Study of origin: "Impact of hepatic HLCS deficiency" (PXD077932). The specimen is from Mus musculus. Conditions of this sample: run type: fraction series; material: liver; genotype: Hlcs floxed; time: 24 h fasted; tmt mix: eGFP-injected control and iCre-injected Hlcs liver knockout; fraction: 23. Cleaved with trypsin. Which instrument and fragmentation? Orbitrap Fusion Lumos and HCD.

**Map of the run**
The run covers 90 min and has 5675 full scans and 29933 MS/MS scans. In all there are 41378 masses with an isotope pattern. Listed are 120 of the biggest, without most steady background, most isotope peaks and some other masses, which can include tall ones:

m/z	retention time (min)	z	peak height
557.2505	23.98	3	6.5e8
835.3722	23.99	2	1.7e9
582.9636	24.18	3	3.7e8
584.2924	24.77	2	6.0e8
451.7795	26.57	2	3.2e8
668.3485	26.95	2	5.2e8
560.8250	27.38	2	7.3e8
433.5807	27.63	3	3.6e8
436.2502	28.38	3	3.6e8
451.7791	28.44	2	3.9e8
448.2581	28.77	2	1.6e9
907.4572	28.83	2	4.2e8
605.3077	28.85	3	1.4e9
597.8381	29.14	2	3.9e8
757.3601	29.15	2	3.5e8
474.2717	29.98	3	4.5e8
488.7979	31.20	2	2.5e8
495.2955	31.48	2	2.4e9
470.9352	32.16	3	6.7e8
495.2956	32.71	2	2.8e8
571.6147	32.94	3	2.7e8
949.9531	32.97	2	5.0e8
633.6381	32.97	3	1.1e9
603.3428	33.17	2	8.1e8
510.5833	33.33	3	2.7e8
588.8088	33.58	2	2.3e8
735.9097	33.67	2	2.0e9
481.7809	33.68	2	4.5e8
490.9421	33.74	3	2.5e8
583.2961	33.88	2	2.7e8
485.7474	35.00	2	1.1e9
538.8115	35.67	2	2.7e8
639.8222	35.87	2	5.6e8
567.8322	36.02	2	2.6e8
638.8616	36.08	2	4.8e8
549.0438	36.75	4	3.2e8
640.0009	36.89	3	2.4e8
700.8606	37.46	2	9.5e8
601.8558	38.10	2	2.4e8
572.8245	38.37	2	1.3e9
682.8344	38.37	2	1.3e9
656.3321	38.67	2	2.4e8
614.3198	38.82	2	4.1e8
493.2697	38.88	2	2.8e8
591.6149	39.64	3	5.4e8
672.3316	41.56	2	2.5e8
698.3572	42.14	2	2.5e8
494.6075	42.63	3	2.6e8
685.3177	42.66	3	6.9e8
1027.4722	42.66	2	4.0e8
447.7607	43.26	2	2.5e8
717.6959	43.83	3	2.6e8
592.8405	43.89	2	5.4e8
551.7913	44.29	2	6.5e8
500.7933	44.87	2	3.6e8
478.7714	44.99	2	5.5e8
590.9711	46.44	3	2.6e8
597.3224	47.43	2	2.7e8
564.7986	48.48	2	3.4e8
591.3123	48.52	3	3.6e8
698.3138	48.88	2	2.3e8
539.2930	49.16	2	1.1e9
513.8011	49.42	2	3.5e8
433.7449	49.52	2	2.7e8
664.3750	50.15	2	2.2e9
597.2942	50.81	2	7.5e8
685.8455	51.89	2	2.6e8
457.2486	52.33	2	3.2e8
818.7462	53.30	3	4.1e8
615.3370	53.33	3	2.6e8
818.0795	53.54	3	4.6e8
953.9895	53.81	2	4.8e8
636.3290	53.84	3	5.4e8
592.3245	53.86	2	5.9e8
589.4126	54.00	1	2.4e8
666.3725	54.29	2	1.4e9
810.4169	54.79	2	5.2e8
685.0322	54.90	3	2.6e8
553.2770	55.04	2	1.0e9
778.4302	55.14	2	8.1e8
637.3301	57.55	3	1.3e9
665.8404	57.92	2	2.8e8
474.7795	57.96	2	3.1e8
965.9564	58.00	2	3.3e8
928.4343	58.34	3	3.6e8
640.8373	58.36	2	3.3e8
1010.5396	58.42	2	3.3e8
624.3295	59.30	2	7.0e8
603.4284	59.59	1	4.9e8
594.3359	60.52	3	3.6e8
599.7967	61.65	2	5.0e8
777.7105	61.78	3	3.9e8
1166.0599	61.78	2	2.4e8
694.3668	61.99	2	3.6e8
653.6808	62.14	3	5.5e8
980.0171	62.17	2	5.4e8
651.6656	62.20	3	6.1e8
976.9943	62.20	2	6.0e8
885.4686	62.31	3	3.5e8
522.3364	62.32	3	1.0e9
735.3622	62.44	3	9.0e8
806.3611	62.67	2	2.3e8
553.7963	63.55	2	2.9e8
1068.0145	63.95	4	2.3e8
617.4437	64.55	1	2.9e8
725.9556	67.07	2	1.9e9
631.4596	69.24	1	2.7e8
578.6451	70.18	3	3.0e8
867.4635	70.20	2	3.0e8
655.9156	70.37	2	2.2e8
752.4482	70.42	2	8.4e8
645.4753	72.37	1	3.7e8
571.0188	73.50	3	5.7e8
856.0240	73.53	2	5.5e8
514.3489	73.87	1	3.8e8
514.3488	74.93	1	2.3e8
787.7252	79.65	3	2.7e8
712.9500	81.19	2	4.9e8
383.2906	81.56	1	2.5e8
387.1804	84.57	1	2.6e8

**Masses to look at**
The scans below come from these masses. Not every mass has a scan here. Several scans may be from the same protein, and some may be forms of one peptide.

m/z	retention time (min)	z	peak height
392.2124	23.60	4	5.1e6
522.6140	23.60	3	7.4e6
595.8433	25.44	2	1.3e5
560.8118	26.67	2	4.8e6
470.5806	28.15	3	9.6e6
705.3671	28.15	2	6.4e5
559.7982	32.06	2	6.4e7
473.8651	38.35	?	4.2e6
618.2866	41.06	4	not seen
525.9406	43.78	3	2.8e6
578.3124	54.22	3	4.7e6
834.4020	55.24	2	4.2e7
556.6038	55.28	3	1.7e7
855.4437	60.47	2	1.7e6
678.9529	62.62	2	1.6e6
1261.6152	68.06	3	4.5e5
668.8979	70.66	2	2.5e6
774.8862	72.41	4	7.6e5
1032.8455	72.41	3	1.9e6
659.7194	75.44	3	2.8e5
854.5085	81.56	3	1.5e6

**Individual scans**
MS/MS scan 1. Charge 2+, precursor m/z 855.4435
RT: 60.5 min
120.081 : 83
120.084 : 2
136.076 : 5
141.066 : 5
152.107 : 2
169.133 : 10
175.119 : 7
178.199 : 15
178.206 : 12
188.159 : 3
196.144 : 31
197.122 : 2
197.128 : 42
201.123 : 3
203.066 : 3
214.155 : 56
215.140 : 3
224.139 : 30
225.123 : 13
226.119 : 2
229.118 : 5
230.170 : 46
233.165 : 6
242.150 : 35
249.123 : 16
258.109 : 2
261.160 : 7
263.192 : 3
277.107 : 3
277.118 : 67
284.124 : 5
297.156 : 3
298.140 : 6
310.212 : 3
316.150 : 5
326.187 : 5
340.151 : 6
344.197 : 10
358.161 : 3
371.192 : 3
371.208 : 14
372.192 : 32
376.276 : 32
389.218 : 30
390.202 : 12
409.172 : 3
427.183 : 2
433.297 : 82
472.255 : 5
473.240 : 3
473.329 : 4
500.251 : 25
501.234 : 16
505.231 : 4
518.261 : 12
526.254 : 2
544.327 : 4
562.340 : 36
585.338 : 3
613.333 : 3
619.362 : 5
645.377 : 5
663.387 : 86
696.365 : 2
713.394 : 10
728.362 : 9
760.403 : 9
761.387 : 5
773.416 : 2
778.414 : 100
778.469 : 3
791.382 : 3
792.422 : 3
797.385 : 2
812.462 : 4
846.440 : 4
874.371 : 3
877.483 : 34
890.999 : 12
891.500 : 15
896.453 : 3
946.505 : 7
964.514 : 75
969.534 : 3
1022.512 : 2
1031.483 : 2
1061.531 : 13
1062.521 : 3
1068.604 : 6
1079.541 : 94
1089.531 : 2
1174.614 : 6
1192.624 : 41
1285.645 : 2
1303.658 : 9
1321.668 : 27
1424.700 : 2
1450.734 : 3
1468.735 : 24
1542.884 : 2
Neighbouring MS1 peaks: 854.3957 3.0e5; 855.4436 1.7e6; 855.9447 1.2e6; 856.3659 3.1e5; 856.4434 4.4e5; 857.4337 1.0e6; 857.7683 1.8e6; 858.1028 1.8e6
Ions assigned:
  376.28 y_1 +K[TMT6plex]
  433.30 y_2 +G
  562.34 y_3 +E
  663.39 y_4 +T
  778.41 y_5 +D
  877.48 y_6 +V
  964.51 y_7 +S
  1079.54 y_8 +D
  1192.62 y_9 +I
  1321.67 y_10 +E
  1468.74 y_11 +F
  242.15 b_2 +QL
  389.22 b_3 +F
  518.26 b_4 +E
  544.33 y_3-18
  645.38 y_4-18
  760.40 y_5-18
  761.39 y_5-17
  946.51 y_7-18
  1061.53 y_8-18
  1062.52 y_8-17
  1174.61 y_9-18
  1303.66 y_10-18
  1450.73 y_11-18
  224.14 b_2-18
  225.12 b_2-17
  371.21 b_3-18
  372.19 b_3-17
  500.25 b_4-18
  501.23 b_4-17
  613.33 b_5-18
  728.36 b_6-18
  214.16 a_2
  846.44 parent-18^2+
  201.12 int(ID-28)
  203.07 int(DS)
  229.12 int(ID)
  233.17 int(LF-28)
  249.12 int(FE-28)
  261.16 int(LF)
  277.12 int(FE)
  298.14 int(IDS-18)
  316.15 int(IDS)
  340.15 int(EID-18)
  358.16 int(EID)
  390.20 int(LFE)
  505.23 int(FEID)
  120.08 immonium F
  230.17 cleaved tag
Interpretation: QLFEIDSVDTEGK[TMT6plex] [99%]
From: BAG family molecular chaperone regulator 5 (Bag5, Q8CI32)

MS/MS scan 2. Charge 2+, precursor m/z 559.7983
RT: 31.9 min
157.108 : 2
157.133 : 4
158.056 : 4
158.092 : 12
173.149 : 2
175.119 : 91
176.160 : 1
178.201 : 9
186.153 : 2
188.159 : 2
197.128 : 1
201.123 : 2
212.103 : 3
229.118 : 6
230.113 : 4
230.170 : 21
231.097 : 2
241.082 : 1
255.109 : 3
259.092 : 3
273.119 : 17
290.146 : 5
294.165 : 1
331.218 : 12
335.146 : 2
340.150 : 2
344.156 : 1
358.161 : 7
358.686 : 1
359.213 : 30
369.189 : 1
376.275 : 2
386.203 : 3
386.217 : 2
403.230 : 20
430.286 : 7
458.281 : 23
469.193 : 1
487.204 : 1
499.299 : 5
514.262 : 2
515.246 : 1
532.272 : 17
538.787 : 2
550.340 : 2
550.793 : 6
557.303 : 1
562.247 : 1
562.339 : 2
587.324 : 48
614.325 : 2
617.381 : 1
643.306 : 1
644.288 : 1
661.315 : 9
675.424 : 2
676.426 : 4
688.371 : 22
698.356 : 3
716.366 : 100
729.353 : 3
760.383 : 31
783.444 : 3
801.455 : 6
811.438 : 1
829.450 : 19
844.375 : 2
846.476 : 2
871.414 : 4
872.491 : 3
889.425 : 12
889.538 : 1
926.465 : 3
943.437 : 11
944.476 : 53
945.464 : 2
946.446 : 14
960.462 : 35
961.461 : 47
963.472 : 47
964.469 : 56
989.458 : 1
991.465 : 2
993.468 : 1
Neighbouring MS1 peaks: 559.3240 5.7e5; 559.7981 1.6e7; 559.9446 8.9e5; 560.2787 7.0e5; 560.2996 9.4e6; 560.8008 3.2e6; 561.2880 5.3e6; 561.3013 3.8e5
Ions assigned:
  175.12 y_1 +R
  290.15 y_2 +D
  403.23 y_3 +I
  532.27 y_4 +E
  661.32 y_5 +E
  760.38 y_6 +V
  359.21 b_1 +[TMT6plex]-E
  458.28 b_2 +V
  587.32 b_3 +E
  716.37 b_4 +E
  829.45 b_5 +I
  944.48 b_6 +D
  157.11 y_1-18
  158.09 y_1-17
  273.12 y_2-17
  386.20 y_3-17
  514.26 y_4-18
  515.25 y_4-17
  643.31 y_5-18
  644.29 y_5-17
  698.36 b_4-18
  811.44 b_5-18
  926.47 b_6-18
  331.22 a_1
  430.29 a_2
  688.37 a_4
  801.46 a_5
  550.79 parent-18^2+
  201.12 int(VE-28)
  229.12 int(VE)
  231.10 int(EE-28)
  241.08 int(EE-18)
  259.09 int(EE)
  340.15 int(VEE-18)
  358.16 int(VEE)
  487.20 int(EEID)
  230.17 cleaved tag
Interpretation: [TMT6plex]-EVEEIDR [99%]
From: Phosphoenolpyruvate carboxykinase, cytosolic [GTP] (Pck1, Q9Z2V4)

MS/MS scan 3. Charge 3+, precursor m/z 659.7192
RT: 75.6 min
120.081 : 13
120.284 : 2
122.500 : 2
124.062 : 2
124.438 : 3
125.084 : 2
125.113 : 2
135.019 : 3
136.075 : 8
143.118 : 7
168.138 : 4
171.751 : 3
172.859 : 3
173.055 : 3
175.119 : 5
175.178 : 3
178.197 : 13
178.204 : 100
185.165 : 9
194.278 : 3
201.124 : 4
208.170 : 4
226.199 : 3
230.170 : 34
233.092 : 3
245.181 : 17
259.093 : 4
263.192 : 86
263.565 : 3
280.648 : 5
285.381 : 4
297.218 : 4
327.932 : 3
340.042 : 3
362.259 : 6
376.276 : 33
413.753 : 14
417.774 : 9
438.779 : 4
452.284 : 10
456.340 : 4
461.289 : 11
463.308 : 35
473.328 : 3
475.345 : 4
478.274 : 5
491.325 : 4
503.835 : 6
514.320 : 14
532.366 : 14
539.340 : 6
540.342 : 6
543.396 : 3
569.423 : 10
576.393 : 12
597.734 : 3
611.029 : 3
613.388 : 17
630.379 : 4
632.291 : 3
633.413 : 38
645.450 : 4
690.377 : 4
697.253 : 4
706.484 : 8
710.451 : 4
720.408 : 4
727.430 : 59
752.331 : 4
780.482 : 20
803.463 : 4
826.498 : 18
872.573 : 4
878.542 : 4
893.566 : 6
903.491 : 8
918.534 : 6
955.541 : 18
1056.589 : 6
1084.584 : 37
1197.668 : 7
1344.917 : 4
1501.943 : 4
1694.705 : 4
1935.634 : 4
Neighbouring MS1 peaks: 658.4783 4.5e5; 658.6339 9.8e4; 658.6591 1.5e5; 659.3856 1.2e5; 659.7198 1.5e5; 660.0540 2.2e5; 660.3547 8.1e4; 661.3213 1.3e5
Ions assigned:
  376.28 y_1 +K[TMT6plex]
  463.31 y_2 +S
  576.39 y_3 +I
  633.41 y_4 +G
  780.48 y_5 +F
  893.57 y_6 +L
  514.32 b_4
  613.39 b_5 +V
  727.43 b_6 +N
  826.50 b_7 +V
  955.54 b_8 +E
  1084.58 b_9 +E
  1197.67 b_10 +L
  1056.59 a_9
  120.08 immonium F
  230.17 cleaved tag
Interpretation: [TMT6plex]-GLGGVNVEELFGISK[TMT6plex] [99%]
From: Phosphoenolpyruvate carboxykinase, cytosolic [GTP] (Pck1, Q9Z2V4)

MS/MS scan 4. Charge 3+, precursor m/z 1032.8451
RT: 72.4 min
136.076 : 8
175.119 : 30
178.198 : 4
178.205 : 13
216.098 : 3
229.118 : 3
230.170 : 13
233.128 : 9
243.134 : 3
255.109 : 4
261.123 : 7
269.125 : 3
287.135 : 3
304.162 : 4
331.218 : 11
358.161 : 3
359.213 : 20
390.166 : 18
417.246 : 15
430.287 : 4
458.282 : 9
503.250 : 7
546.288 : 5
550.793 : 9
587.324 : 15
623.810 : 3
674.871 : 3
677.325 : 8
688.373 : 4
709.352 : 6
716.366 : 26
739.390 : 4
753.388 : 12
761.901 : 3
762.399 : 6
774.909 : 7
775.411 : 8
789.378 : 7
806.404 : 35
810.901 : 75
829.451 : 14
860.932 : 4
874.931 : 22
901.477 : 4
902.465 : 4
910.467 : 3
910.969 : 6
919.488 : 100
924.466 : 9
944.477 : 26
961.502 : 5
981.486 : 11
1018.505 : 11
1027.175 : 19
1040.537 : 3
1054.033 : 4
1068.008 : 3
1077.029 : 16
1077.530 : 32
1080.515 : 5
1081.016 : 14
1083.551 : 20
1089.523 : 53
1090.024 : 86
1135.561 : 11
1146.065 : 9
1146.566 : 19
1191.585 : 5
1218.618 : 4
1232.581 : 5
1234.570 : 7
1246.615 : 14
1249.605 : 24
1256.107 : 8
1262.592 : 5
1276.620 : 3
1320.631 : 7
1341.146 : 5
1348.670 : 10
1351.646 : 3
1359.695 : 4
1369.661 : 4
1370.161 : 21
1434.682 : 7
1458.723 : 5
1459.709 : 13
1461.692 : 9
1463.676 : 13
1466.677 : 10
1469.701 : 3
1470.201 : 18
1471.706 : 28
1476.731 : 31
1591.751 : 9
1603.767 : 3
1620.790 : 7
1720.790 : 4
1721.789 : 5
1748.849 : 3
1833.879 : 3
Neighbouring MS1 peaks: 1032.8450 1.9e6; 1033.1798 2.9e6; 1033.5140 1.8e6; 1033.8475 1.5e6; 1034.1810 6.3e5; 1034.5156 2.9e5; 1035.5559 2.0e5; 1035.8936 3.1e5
Relative to scan 2, the neutral mass is about 1977.93 Da heavier. The peaks in common include scan 2's b_1, b_2, b_3, b_4, b_5, b_6 and y_1.
Ions assigned:
  175.12 y_1 +R
  304.16 y_2 +E
  417.25 y_3 +I
  546.29 y_4 +E
  709.35 y_5 +Y
  806.40 y_6 +P
  919.49 y_7 +L
  1135.56 y_9 +TD
  1249.61 y_10 +N
  1348.67 y_11 +V
  1476.73 y_12 +Q
  1591.75 y_13 +D
  1720.79 y_14 +E
  1833.88 y_15 +L
  1077.03 y_17^2+ +RY
  1369.66 y_22^2+
  359.21 b_1 +[TMT6plex]-E
  458.28 b_2 +V
  587.32 b_3 +E
  716.37 b_4 +E
  829.45 b_5 +I
  944.48 b_6 +D
  550.79 b_7^2+ +R
  753.39 b_10^2+ +YLE
  1620.79 b_11 +D
  810.90 b_11^2+
  1748.85 b_12 +Q
  874.93 b_12^2+
  924.47 b_13^2+ +V
  981.49 b_14^2+ +N
  1089.52 b_16^2+ +TD
  1146.07 b_17^2+ +L
  287.14 y_2-17
  789.38 y_6-17
  901.48 y_7-18
  902.47 y_7-17
  1232.58 y_10-17
  1458.72 y_12-18
  1459.71 y_12-17
  1083.55 b_7-17
  1246.62 b_8-17
  623.81 b_8-17^2+
  1359.70 b_9-17
  1603.77 b_11-17
  1080.52 b_16-18^2+
  1081.02 b_16-17^2+
  331.22 a_1
  430.29 a_2
  688.37 a_4
  1027.18 parent-17^3+
  216.10 int(NT)
  229.12 int(VE)
  233.13 int(PY-28)
  243.13 int(EI)
  261.12 int(PY)
  358.16 int(VEE)
  390.17 int(PYE)
  503.25 int(LPYE)
  136.08 immonium Y
  230.17 cleaved tag
  1077.53 y_17^2+ iso1
  1090.02 b_16^2+ iso1
  1146.57 b_17^2+ iso1
  1721.79 y_14 iso1
Interpretation: [TMT6plex]-EVEEIDRYLEDQVNTDLPYEIER [99%]
From: Phosphoenolpyruvate carboxykinase, cytosolic [GTP] (Pck1, Q9Z2V4)

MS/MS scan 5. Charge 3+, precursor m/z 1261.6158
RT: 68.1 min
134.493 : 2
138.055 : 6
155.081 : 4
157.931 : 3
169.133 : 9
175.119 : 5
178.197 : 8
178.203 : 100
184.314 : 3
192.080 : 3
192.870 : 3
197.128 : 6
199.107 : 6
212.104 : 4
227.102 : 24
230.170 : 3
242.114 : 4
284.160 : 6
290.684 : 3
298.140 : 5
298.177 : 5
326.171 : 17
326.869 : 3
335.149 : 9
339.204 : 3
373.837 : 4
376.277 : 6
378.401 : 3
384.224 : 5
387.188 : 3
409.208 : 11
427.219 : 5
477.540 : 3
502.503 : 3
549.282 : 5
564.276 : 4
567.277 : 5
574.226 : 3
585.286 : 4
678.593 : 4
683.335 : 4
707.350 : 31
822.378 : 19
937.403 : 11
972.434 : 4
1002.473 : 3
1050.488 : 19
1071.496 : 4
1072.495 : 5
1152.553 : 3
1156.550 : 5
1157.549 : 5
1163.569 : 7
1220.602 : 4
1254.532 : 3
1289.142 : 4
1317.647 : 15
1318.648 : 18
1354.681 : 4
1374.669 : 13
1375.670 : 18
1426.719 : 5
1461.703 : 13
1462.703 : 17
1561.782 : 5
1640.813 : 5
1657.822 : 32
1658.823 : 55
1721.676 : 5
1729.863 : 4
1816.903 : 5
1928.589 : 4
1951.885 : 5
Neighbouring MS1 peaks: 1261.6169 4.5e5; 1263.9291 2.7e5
Ions assigned: no assignments
Interpretation: unknown

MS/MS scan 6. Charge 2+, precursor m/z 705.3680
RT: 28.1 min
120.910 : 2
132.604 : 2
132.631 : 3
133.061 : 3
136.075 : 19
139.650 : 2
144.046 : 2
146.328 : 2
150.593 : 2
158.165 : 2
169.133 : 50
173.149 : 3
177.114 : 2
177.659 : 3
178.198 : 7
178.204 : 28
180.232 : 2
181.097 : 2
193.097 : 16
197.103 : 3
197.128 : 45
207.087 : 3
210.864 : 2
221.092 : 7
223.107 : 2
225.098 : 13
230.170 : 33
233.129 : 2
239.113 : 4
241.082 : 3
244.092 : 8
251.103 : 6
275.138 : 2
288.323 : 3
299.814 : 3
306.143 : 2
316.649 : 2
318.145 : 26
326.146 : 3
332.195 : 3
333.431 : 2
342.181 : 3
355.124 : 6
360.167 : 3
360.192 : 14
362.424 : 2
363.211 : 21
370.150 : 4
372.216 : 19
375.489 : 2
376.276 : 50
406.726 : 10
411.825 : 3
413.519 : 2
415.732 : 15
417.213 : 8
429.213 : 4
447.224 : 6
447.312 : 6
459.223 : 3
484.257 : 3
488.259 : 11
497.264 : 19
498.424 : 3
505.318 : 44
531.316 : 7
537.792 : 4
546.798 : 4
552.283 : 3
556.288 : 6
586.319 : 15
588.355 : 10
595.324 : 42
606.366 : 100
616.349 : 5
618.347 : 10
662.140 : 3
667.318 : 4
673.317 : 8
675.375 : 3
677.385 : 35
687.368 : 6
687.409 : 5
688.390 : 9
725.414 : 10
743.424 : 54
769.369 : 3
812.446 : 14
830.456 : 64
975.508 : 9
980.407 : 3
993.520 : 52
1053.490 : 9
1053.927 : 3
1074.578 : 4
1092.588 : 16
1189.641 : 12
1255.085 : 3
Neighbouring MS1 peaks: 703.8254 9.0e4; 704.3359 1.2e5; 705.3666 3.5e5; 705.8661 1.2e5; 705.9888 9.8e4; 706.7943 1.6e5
Ions assigned:
  376.28 y_1 +K[TMT6plex]
  505.32 y_2 +E
  606.37 y_3 +T
  743.42 y_4 +H
  830.46 y_5 +S
  415.73 y_5^2+
  993.52 y_6 +Y
  497.26 y_6^2+
  1092.59 y_7 +V
  546.80 y_7^2+
  1189.64 y_8 +P
  595.32 y_8^2+
  221.09 b_2 +GY
  318.15 b_3 +P
  417.21 b_4 +V
  588.36 y_3-18
  725.41 y_4-18
  812.45 y_5-18
  406.73 y_5-18^2+
  975.51 y_6-18
  488.26 y_6-18^2+
  1074.58 y_7-18
  537.79 y_7-18^2+
  586.32 y_8-18^2+
  193.10 a_2
  169.13 int(PV-28)
  197.10 int(SH-28)
  197.13 int(PV)
  207.09 int(SH-18)
  223.11 int(YS-28)
  225.10 int(SH)
  239.11 int(HT)
  251.10 int(YS)
  326.15 int(SHT)
  360.19 int(YPV)
  447.22 int(PVYS)
  136.08 immonium Y
  230.17 cleaved tag
Interpretation: GYPVYSHTEK[TMT6plex] [99%]
From: Glycine N-acyltransferase (Glyat, Q91XE0)

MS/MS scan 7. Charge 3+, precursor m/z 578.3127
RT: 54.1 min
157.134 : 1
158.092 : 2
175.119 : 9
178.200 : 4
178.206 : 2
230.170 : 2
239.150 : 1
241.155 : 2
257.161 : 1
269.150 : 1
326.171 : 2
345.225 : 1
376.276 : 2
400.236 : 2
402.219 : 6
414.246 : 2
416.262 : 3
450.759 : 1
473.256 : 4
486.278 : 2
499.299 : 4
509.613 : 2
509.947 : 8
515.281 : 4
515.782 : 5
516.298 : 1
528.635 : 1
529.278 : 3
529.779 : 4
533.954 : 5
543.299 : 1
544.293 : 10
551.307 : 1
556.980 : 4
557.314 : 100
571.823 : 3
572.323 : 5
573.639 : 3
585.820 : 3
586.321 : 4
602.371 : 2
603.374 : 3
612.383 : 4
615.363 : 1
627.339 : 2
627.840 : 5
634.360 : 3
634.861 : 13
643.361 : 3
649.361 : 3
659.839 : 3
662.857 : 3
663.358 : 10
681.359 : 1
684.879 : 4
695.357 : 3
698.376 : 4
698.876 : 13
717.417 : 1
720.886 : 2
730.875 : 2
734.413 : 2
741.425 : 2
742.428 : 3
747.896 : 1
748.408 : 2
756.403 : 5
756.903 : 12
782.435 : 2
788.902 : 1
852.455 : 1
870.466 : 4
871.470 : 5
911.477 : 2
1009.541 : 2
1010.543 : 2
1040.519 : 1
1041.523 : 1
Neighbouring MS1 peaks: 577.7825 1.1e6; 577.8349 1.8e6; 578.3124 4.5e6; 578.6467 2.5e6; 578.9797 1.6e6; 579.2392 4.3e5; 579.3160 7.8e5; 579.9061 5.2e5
Ions assigned:
  175.12 y_1 +R
  345.23 y_3 +AV
  416.26 y_4 +A
  402.22 b_2 +[TMT6plex]-GD
  473.26 b_3 +A
  544.29 b_4 +A
  643.36 b_5 +V
  400.24 b_6^2+ +R
  529.28 b_8^2+ +EE
  585.82 b_9^2+ +L
  158.09 y_1-17
  257.16 y_2-17
  499.30 y_5-64
  612.38 y_6-64
  741.43 y_7-64
  870.47 y_8-64
  586.32 y_10-18^2+
  782.44 b_6-17
  911.48 b_7-17
  1040.52 b_8-17
  516.30 a_4
  615.36 a_5
  556.98 parent-64^3+
  230.17 cleaved tag
  529.78 b_8^2+ iso1
  1041.52 b_8-17 iso1
Interpretation: [TMT6plex]-GDAAVREELM[Oxidation]AAVR [99%]
From: 26S proteasome non-ATPase regulatory subunit 6 (Psmd6, Q99JI4)

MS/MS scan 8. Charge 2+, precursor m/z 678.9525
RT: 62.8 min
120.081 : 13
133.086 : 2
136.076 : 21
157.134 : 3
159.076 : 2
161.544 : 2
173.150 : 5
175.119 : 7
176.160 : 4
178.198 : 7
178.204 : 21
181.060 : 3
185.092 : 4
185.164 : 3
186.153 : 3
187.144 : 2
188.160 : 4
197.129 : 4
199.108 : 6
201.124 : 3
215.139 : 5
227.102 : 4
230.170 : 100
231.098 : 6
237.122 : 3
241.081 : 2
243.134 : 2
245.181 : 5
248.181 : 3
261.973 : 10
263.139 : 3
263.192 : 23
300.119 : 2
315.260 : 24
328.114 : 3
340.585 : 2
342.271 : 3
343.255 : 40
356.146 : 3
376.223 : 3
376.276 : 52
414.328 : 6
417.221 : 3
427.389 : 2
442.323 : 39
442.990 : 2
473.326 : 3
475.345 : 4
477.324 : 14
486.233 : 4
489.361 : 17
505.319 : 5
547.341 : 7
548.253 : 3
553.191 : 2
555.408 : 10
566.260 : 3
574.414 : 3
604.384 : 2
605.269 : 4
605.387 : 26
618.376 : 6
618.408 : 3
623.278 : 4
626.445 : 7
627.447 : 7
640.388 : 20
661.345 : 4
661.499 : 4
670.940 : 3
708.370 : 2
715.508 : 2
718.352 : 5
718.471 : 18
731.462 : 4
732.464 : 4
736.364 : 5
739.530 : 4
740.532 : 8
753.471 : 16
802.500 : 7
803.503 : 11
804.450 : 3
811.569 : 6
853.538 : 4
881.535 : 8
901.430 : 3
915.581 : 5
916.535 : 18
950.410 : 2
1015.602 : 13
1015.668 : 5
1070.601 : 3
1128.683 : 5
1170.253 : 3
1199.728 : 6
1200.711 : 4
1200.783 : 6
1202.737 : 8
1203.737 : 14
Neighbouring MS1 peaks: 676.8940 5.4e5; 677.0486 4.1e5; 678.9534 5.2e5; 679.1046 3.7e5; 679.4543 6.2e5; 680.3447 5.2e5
Ions assigned:
  376.28 y_1 +K[TMT6plex]
  489.36 y_2 +L
  731.46 y_5 +NGA
  802.50 y_6 +A
  915.58 y_7 +I
  442.32 b_2 +[TMT6plex]-VL
  555.41 b_3 +I
  626.45 b_4 +A
  414.33 a_2
  230.17 cleaved tag
Interpretation: [TMT6plex]-VLIANGALK[TMT6plex] [50%]
From: ATP-binding cassette sub-family A member 6 (Abca6, Q8K441), if the peptide is right
Likely interfering peptide: [TMT6plex]-IVYLYTK[TMT6plex] [z=2] - y_2 477.32, b_3 605.39, y_3 640.39, b_4 718.47, y_4 753.47, b_5 881.54, y_5 916.54, y_6 1015.60

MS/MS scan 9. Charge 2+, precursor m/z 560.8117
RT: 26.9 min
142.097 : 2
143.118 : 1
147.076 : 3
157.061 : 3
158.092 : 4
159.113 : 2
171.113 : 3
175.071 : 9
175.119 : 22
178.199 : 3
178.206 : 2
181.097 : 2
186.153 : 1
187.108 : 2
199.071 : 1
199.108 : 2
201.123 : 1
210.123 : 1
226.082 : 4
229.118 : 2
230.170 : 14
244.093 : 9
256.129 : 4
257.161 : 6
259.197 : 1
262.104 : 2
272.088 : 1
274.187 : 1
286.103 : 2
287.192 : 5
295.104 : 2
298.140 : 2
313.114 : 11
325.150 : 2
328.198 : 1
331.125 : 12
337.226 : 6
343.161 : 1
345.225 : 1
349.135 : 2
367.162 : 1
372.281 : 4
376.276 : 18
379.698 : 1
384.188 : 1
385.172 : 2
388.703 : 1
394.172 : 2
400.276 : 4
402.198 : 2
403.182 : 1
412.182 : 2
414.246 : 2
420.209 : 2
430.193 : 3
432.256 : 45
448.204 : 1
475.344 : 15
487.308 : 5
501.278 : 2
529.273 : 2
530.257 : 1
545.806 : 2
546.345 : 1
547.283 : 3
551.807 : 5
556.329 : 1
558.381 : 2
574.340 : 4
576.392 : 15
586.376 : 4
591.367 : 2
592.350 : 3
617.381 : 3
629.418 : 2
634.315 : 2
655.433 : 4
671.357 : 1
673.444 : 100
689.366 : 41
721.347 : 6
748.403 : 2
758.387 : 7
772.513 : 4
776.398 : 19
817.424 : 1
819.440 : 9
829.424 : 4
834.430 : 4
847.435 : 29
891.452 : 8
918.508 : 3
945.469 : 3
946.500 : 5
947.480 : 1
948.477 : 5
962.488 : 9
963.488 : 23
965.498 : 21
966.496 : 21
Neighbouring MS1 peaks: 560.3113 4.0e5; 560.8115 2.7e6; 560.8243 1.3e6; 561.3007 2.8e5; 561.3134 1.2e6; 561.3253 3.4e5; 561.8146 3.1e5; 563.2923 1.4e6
Ions assigned:
  175.12 y_1 +R
  274.19 y_2 +V
  345.23 y_3 +A
  432.26 y_4 +S
  547.28 y_5 +N[Deamidated]
  634.32 y_6 +S
  721.35 y_7 +S
  834.43 y_8 +L
  287.19 b_1 +[TMT6plex]-G
  400.28 b_2 +L
  487.31 b_3 +S
  574.34 b_4 +S
  689.37 b_5 +N[Deamidated]
  776.40 b_6 +S
  847.44 b_7 +A
  946.50 b_8 +V
  158.09 y_1-17
  257.16 y_2-17
  328.20 y_3-17
  414.25 y_4-18
  529.27 y_5-18
  530.26 y_5-17
  556.33 b_4-18
  671.36 b_5-18
  758.39 b_6-18
  829.42 b_7-18
  259.20 a_1
  372.28 a_2
  546.35 a_4
  748.40 a_6
  819.44 a_7
  918.51 a_8
  551.81 parent-18^2+
  403.18 int(LSSN[Deamidated])
  230.17 cleaved tag
Interpretation: [TMT6plex]-GLSSN[Deamidated]SAVR [99%]
From: CDGSH iron-sulfur domain-containing protein 1 (Cisd1, Q91WS0)

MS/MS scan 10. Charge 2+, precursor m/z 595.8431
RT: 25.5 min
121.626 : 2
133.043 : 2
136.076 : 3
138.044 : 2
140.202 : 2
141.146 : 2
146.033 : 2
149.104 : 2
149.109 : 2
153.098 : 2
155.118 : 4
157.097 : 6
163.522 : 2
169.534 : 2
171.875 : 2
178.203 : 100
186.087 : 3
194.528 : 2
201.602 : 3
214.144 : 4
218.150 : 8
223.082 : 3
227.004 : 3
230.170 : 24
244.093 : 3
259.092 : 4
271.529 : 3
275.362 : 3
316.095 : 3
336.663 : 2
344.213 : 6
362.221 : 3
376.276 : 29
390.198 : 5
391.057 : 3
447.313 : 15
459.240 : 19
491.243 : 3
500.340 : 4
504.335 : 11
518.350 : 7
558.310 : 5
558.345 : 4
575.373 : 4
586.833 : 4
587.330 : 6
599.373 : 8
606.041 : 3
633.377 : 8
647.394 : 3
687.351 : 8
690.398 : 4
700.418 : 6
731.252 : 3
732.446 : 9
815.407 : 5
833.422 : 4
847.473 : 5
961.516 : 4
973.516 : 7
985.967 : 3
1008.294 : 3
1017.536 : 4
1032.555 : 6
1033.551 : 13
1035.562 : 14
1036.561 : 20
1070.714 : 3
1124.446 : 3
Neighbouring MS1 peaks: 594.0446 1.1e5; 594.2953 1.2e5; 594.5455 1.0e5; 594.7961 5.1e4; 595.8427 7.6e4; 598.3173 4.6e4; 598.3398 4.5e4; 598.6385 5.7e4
Ions assigned:
  376.28 y_1 +K[TMT6plex]
  447.31 y_2 +A
  504.34 y_3 +G
  633.38 y_4 +E
  732.45 y_5 +V
  847.47 y_6 +D
  344.21 b_1 +[TMT6plex]-N
  459.24 b_2 +D
  558.31 b_3 +V
  687.35 b_4 +E
  815.41 b_6 +GA
  586.83 parent-18^2+
  587.33 parent-17^2+
  230.17 cleaved tag
Interpretation: [TMT6plex]-NDVEGAK[TMT6plex] [99%]
From: Coiled-coil and C2 domain-containing protein 1A (Cc2d1a, Q8K1A6)

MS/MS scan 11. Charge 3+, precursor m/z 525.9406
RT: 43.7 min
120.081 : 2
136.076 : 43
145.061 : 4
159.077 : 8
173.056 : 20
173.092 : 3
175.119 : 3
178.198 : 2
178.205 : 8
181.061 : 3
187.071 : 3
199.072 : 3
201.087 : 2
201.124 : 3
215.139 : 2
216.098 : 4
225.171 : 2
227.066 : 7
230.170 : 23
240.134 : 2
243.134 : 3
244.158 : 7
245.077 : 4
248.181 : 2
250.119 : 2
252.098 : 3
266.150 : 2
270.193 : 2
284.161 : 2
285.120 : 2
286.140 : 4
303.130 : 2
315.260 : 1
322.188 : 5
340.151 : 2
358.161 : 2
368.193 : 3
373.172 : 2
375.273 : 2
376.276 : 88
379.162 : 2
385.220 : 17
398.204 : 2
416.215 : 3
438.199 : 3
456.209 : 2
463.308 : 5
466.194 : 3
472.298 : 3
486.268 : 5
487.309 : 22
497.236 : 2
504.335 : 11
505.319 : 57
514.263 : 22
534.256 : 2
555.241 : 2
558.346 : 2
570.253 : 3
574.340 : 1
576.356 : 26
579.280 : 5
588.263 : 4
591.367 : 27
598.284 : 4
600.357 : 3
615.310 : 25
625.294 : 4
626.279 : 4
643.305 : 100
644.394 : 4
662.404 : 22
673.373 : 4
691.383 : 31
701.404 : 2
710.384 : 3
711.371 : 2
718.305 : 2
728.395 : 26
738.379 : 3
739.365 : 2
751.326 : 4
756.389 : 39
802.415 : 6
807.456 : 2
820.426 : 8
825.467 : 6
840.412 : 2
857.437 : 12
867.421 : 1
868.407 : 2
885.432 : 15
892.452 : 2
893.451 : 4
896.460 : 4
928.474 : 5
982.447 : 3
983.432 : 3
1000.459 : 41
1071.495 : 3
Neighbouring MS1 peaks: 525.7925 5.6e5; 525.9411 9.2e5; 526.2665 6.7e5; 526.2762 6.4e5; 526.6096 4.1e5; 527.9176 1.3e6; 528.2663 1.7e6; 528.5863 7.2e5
Ions assigned:
  376.28 y_1 +K[TMT6plex]
  505.32 y_2 +E
  576.36 y_3 +A
  691.38 y_4 +D
  820.43 y_5 +E
  270.19 b_2 +RL
  385.22 b_3 +D
  514.26 b_4 +E
  643.31 b_5 +E
  756.39 b_6 +L
  885.43 b_7 +E
  1000.46 b_8 +D
  1071.50 b_9 +A
  487.31 y_2-18
  244.16 y_2-18^2+
  558.35 y_3-18
  673.37 y_4-18
  802.42 y_5-18
  368.19 b_3-17
  497.24 b_4-17
  625.29 b_5-18
  626.28 b_5-17
  738.38 b_6-18
  739.37 b_6-17
  867.42 b_7-18
  868.41 b_7-17
  982.45 b_8-18
  983.43 b_8-17
  486.27 a_4
  615.31 a_5
  728.40 a_6
  857.44 a_7
  159.08 int(DA-28)
  173.09 int(AE-28)
  187.07 int(DA)
  201.09 int(AE)
  215.14 int(EL-28)
  227.07 int(DE-18)
  243.13 int(EL)
  245.08 int(DE)
  340.15 int(LDE-18)
  358.16 int(LDE)
  230.17 cleaved tag
Interpretation: RLDEELEDAEK[TMT6plex] [99%]
From: 26S proteasome non-ATPase regulatory subunit 6 (Psmd6, Q99JI4)

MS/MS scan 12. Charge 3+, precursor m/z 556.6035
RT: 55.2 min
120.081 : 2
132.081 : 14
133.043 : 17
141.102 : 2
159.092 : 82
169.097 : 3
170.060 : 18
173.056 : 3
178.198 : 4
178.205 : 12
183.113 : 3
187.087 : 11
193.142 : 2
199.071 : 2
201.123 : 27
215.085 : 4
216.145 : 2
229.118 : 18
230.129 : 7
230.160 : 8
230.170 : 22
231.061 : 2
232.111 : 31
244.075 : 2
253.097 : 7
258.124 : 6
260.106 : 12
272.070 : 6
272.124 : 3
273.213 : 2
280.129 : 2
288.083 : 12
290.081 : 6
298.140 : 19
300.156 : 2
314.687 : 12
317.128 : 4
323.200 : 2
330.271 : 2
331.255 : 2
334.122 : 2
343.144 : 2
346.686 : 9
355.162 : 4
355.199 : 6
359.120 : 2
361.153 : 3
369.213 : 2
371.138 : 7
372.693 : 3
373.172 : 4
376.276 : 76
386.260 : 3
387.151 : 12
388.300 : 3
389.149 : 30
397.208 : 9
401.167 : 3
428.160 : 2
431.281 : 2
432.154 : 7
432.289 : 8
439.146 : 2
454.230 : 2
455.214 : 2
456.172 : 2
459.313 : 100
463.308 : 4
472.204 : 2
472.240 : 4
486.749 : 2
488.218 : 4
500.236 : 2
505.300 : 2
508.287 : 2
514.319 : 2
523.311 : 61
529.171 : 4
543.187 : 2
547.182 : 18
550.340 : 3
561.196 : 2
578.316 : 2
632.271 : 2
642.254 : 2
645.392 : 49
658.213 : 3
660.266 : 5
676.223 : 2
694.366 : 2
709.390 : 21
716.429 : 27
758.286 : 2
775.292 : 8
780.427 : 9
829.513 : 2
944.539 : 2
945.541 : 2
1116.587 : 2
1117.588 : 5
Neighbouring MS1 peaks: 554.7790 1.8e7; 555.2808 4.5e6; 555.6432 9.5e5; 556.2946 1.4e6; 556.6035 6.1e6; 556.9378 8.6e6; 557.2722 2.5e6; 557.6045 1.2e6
Ions assigned:
  376.28 y_1 +K[TMT6plex]
  523.31 y_2 +M[Oxidation]
  709.39 y_3 +W
  355.20 y_3^2+
  780.43 y_4 +A
  229.12 b_2 +VE
  389.15 b_3 +C[Carbamidomethyl]
  488.22 b_4 +V
  660.27 b_6 +GD
  775.29 b_7 +D
  459.31 y_2-64
  505.30 y_2-18
  645.39 y_3-64
  323.20 y_3-64^2+
  346.69 y_3-17^2+
  716.43 y_4-64
  829.51 y_5-64
  944.54 y_6-64
  1116.59 y_8-64
  371.14 b_3-18
  642.25 b_6-18
  201.12 a_2
  361.15 a_3
  632.27 a_6
  272.12 int(VGD)
  288.08 int(GDD)
  300.16 int(DIA)
  317.13 int(C[Carbamidomethyl]VG)
  387.15 int(VGDD)
  401.17 int(GDDI)
  432.15 int(C[Carbamidomethyl]VGD)
  133.04 immonium C(cam)
  159.09 immonium W
  230.17 cleaved tag
Interpretation: VEC[Carbamidomethyl]VGDDIAWM[Oxidation]K[TMT6plex] [99%]
From: Phosphoenolpyruvate carboxykinase, cytosolic [GTP] (Pck1, Q9Z2V4)

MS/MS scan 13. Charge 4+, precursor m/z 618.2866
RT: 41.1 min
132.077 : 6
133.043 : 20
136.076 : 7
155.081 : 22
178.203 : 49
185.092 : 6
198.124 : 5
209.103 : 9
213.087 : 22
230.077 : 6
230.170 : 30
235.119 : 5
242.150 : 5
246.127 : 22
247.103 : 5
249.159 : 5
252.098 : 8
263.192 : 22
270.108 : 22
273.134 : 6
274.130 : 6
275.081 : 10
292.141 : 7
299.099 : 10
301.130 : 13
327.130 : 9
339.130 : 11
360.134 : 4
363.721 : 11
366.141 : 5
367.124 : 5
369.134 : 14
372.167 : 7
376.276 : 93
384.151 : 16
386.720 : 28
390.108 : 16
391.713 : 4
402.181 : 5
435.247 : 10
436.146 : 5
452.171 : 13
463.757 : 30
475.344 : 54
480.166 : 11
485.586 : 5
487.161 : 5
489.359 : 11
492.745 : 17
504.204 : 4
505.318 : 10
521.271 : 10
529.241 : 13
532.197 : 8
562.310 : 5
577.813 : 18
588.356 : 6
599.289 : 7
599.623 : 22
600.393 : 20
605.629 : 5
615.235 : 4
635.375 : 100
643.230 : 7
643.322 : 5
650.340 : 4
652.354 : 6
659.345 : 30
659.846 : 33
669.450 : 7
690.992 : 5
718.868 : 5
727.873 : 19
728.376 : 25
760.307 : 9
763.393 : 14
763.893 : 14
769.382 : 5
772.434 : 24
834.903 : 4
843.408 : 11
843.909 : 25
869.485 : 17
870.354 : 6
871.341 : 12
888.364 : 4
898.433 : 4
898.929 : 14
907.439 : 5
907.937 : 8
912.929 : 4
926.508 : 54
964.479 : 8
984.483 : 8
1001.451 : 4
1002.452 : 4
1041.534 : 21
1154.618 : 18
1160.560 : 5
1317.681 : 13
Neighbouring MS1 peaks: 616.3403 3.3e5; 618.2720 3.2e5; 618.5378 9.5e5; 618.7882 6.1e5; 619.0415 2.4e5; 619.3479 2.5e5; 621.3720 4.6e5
Ions assigned:
  376.28 y_1 +K[TMT6plex]
  475.34 y_2 +V
  635.38 y_3 +C[Carbamidomethyl]
  772.43 y_4 +H
  386.72 y_4^2+
  869.49 y_5 +P
  435.25 y_5^2+
  926.51 y_6 +G
  463.76 y_6^2+
  1041.53 y_7 +D
  521.27 y_7^2+
  1154.62 y_8 +I
  577.81 y_8^2+
  1317.68 y_9 +Y
  659.35 y_9^2+
  727.87 y_10^2+ +H
  485.59 y_10^3+
  763.39 y_11^2+ +A
  843.41 y_12^2+ +C[Carbamidomethyl]
  907.44 y_13^2+ +Q
  155.08 b_2 +GP
  270.11 b_3 +D
  384.15 b_4 +N
  650.34 y_9-18^2+
  718.87 y_10-18^2+
  898.43 y_13-18^2+
  898.93 y_13-17^2+
  252.10 b_3-18
  366.14 b_4-18
  367.12 b_4-17
  185.09 int(PD-28)
  209.10 int(AH)
  213.09 int(PD)
  230.08 int(DN)
  235.12 int(PH)
  242.15 int(IQ)
  273.13 int(HY-28)
  275.08 int(NC[Carbamidomethyl])
  292.14 int(GPH)
  301.13 int(HY)
  327.13 int(PDN)
  360.13 int(QC[Carbamidomethyl]A)
  369.13 int(C[Carbamidomethyl]AH)
  372.17 int(AHY)
  390.11 int(DNC[Carbamidomethyl])
  402.18 int(C[Carbamidomethyl]IQ)
  452.17 int(GPHC[Carbamidomethyl])
  487.16 int(PDNC[Carbamidomethyl])
  529.24 int(HYID)
  532.20 int(C[Carbamidomethyl]AHY)
  133.04 immonium C(cam)
  136.08 immonium Y
  230.17 cleaved tag
  659.85 y_9^2+ iso1
  728.38 y_10^2+ iso1
  763.89 y_11^2+ iso1
  907.94 y_13^2+ iso1
Interpretation: GPDNC[Carbamidomethyl]IQC[Carbamidomethyl]AHYIDGPHC[Carbamidomethyl]VK[TMT6plex] [99%]
From: Epidermal growth factor receptor (Egfr, Q01279)

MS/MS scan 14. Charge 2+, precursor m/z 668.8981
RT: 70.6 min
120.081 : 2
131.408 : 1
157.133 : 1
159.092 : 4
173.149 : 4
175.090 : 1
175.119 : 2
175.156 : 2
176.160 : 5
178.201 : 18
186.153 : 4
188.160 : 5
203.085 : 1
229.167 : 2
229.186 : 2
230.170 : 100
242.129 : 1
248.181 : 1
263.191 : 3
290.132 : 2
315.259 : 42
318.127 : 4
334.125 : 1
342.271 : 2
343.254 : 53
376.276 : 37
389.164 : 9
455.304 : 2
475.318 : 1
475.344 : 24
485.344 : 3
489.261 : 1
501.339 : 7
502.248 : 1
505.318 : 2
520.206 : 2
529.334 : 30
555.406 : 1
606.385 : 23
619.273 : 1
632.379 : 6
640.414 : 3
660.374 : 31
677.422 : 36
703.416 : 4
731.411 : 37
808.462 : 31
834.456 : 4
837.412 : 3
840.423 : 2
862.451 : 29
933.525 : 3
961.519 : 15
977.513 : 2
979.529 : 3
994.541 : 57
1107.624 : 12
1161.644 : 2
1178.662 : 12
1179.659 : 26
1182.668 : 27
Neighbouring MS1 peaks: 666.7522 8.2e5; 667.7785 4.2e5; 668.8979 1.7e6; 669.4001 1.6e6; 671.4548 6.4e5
Ions assigned:
  376.28 y_1 +K[TMT6plex]
  475.34 y_2 +V
  606.39 y_3 +M
  677.42 y_4 +A
  808.46 y_5 +M
  994.54 y_6 +W
  343.25 b_1 +[TMT6plex]-I
  529.33 b_2 +W
  660.37 b_3 +M
  731.41 b_4 +A
  862.45 b_5 +M
  961.52 b_6 +V
  977.51 y_6-17
  489.26 y_6-17^2+
  315.26 a_1
  501.34 a_2
  632.38 a_3
  703.42 a_4
  834.46 a_5
  933.53 a_6
  175.09 int(MA-28)
  203.09 int(MA)
  290.13 int(WM-28)
  318.13 int(WM)
  334.13 int(MAM)
  389.16 int(WMA)
  520.21 int(WMAM)
  159.09 immonium W
  230.17 cleaved tag
Interpretation: [TMT6plex]-IWMAMVK[TMT6plex] [99%]
From: Carnitine O-palmitoyltransferase 1, liver isoform (Cpt1a, P97742)

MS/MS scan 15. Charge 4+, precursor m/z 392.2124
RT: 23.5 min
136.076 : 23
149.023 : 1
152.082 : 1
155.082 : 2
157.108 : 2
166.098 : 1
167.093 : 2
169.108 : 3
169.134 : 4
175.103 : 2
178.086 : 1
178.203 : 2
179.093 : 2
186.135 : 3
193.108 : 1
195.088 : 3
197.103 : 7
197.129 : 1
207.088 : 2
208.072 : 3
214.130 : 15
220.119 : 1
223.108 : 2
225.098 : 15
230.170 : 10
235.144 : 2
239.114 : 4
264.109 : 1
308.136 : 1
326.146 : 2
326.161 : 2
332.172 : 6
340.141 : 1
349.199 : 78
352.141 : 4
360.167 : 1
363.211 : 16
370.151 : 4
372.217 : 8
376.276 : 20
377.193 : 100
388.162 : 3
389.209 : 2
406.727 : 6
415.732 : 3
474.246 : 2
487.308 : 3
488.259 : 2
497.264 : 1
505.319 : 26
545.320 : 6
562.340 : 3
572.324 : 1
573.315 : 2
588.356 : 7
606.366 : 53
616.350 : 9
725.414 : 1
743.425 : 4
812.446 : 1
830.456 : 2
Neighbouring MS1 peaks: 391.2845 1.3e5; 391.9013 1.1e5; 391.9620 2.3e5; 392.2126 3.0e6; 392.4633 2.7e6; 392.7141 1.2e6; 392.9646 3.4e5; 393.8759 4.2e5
Against scan 6, this peptide measures about 156.10 Da heavier. Shared peaks include that scan's y_1, y_2, y_3, y_4, y_5, y_5^2+ and y_6^2+. Moved by the same mass: that scan's b_2 to 377.19 (b_3 here), b_3 to 474.25 (b_4 here), b_4 to 573.32 (b_5 here).
Ions assigned:
  376.28 y_1 +K[TMT6plex]
  505.32 y_2 +E
  606.37 y_3 +T
  743.43 y_4 +H
  372.22 y_4^2+
  830.46 y_5 +S
  415.73 y_5^2+
  497.26 y_6^2+ +Y
  214.13 b_2 +RG
  377.19 b_3 +Y
  474.25 b_4 +P
  573.32 b_5 +V
  487.31 y_2-18
  588.36 y_3-18
  725.41 y_4-18
  363.21 y_4-18^2+
  812.45 y_5-18
  406.73 y_5-18^2+
  488.26 y_6-18^2+
  197.10 b_2-17
  360.17 b_3-17
  186.14 a_2
  349.20 a_3
  545.32 a_5
  169.13 int(PV-28)
  197.13 int(PV)
  207.09 int(SH-18)
  225.10 int(SH)
  239.11 int(HT)
  308.14 int(SHT-18)
  326.15 int(SHT)
  370.15 int(YSH-18)
  388.16 int(YSH)
  136.08 immonium Y
  230.17 cleaved tag
Interpretation: RGYPVYSHTEK[TMT6plex] [99%]
From: Glycine N-acyltransferase (Glyat, Q91XE0)

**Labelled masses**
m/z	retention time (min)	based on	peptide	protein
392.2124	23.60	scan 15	RGYPVYSHTEK[TMT6plex]	Glyat
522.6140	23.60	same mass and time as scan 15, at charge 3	RGYPVYSHTEK[TMT6plex]	Glyat
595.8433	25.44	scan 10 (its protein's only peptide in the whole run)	[TMT6plex]-NDVEGAK[TMT6plex]	Cc2d1a (rests on one peptide)
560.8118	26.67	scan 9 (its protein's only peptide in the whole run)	[TMT6plex]-GLSSN[Deamidated]SAVR	Cisd1 (rests on one peptide)
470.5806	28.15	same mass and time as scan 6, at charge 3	GYPVYSHTEK[TMT6plex]	Glyat
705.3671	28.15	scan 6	GYPVYSHTEK[TMT6plex]	Glyat
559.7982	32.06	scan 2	[TMT6plex]-EVEEIDR	Pck1
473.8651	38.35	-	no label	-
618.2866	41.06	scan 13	GPDNC[Carbamidomethyl]IQC[Carbamidomethyl]AHYIDGPHC[Carbamidomethyl]VK[TMT6plex]	Egfr
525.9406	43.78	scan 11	RLDEELEDAEK[TMT6plex]	Psmd6
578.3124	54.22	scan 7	[TMT6plex]-GDAAVREELM[Oxidation]AAVR	Psmd6
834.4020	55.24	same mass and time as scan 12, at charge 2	VEC[Carbamidomethyl]VGDDIAWM[Oxidation]K[TMT6plex]	Pck1
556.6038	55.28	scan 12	VEC[Carbamidomethyl]VGDDIAWM[Oxidation]K[TMT6plex]	Pck1
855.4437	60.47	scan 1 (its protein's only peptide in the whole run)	QLFEIDSVDTEGK[TMT6plex]	Bag5 (rests on one peptide)
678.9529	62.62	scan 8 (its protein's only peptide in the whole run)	[TMT6plex]-VLIANGALK[TMT6plex] (uncertain)	Abca6, if the peptide is right (rests on one peptide)
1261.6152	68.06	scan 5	no label	-
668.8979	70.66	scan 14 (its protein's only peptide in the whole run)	[TMT6plex]-IWMAMVK[TMT6plex]	Cpt1a (rests on one peptide)
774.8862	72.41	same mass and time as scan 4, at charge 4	[TMT6plex]-EVEEIDRYLEDQVNTDLPYEIER	Pck1
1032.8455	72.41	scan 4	[TMT6plex]-EVEEIDRYLEDQVNTDLPYEIER	Pck1
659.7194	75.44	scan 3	[TMT6plex]-GLGGVNVEELFGISK[TMT6plex]	Pck1
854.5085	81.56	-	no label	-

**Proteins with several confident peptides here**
- Scans 2, 3, 4 and 12: 4 peptides of Phosphoenolpyruvate carboxykinase, cytosolic [GTP] (Pck1, Q9Z2V4). These scans cover residues 305-316, 568-582 and 588-610 of its 622 residues.
- Scans 6 and 15: 2 peptides of Glycine N-acyltransferase (Glyat, Q91XE0). These scans cover residues 257-267 of its 296 residues.
- Scans 7 and 11: 2 peptides of 26S proteasome non-ATPase regulatory subunit 6 (Psmd6, Q99JI4). These scans cover residues 33-46 and 83-93 of its 389 residues.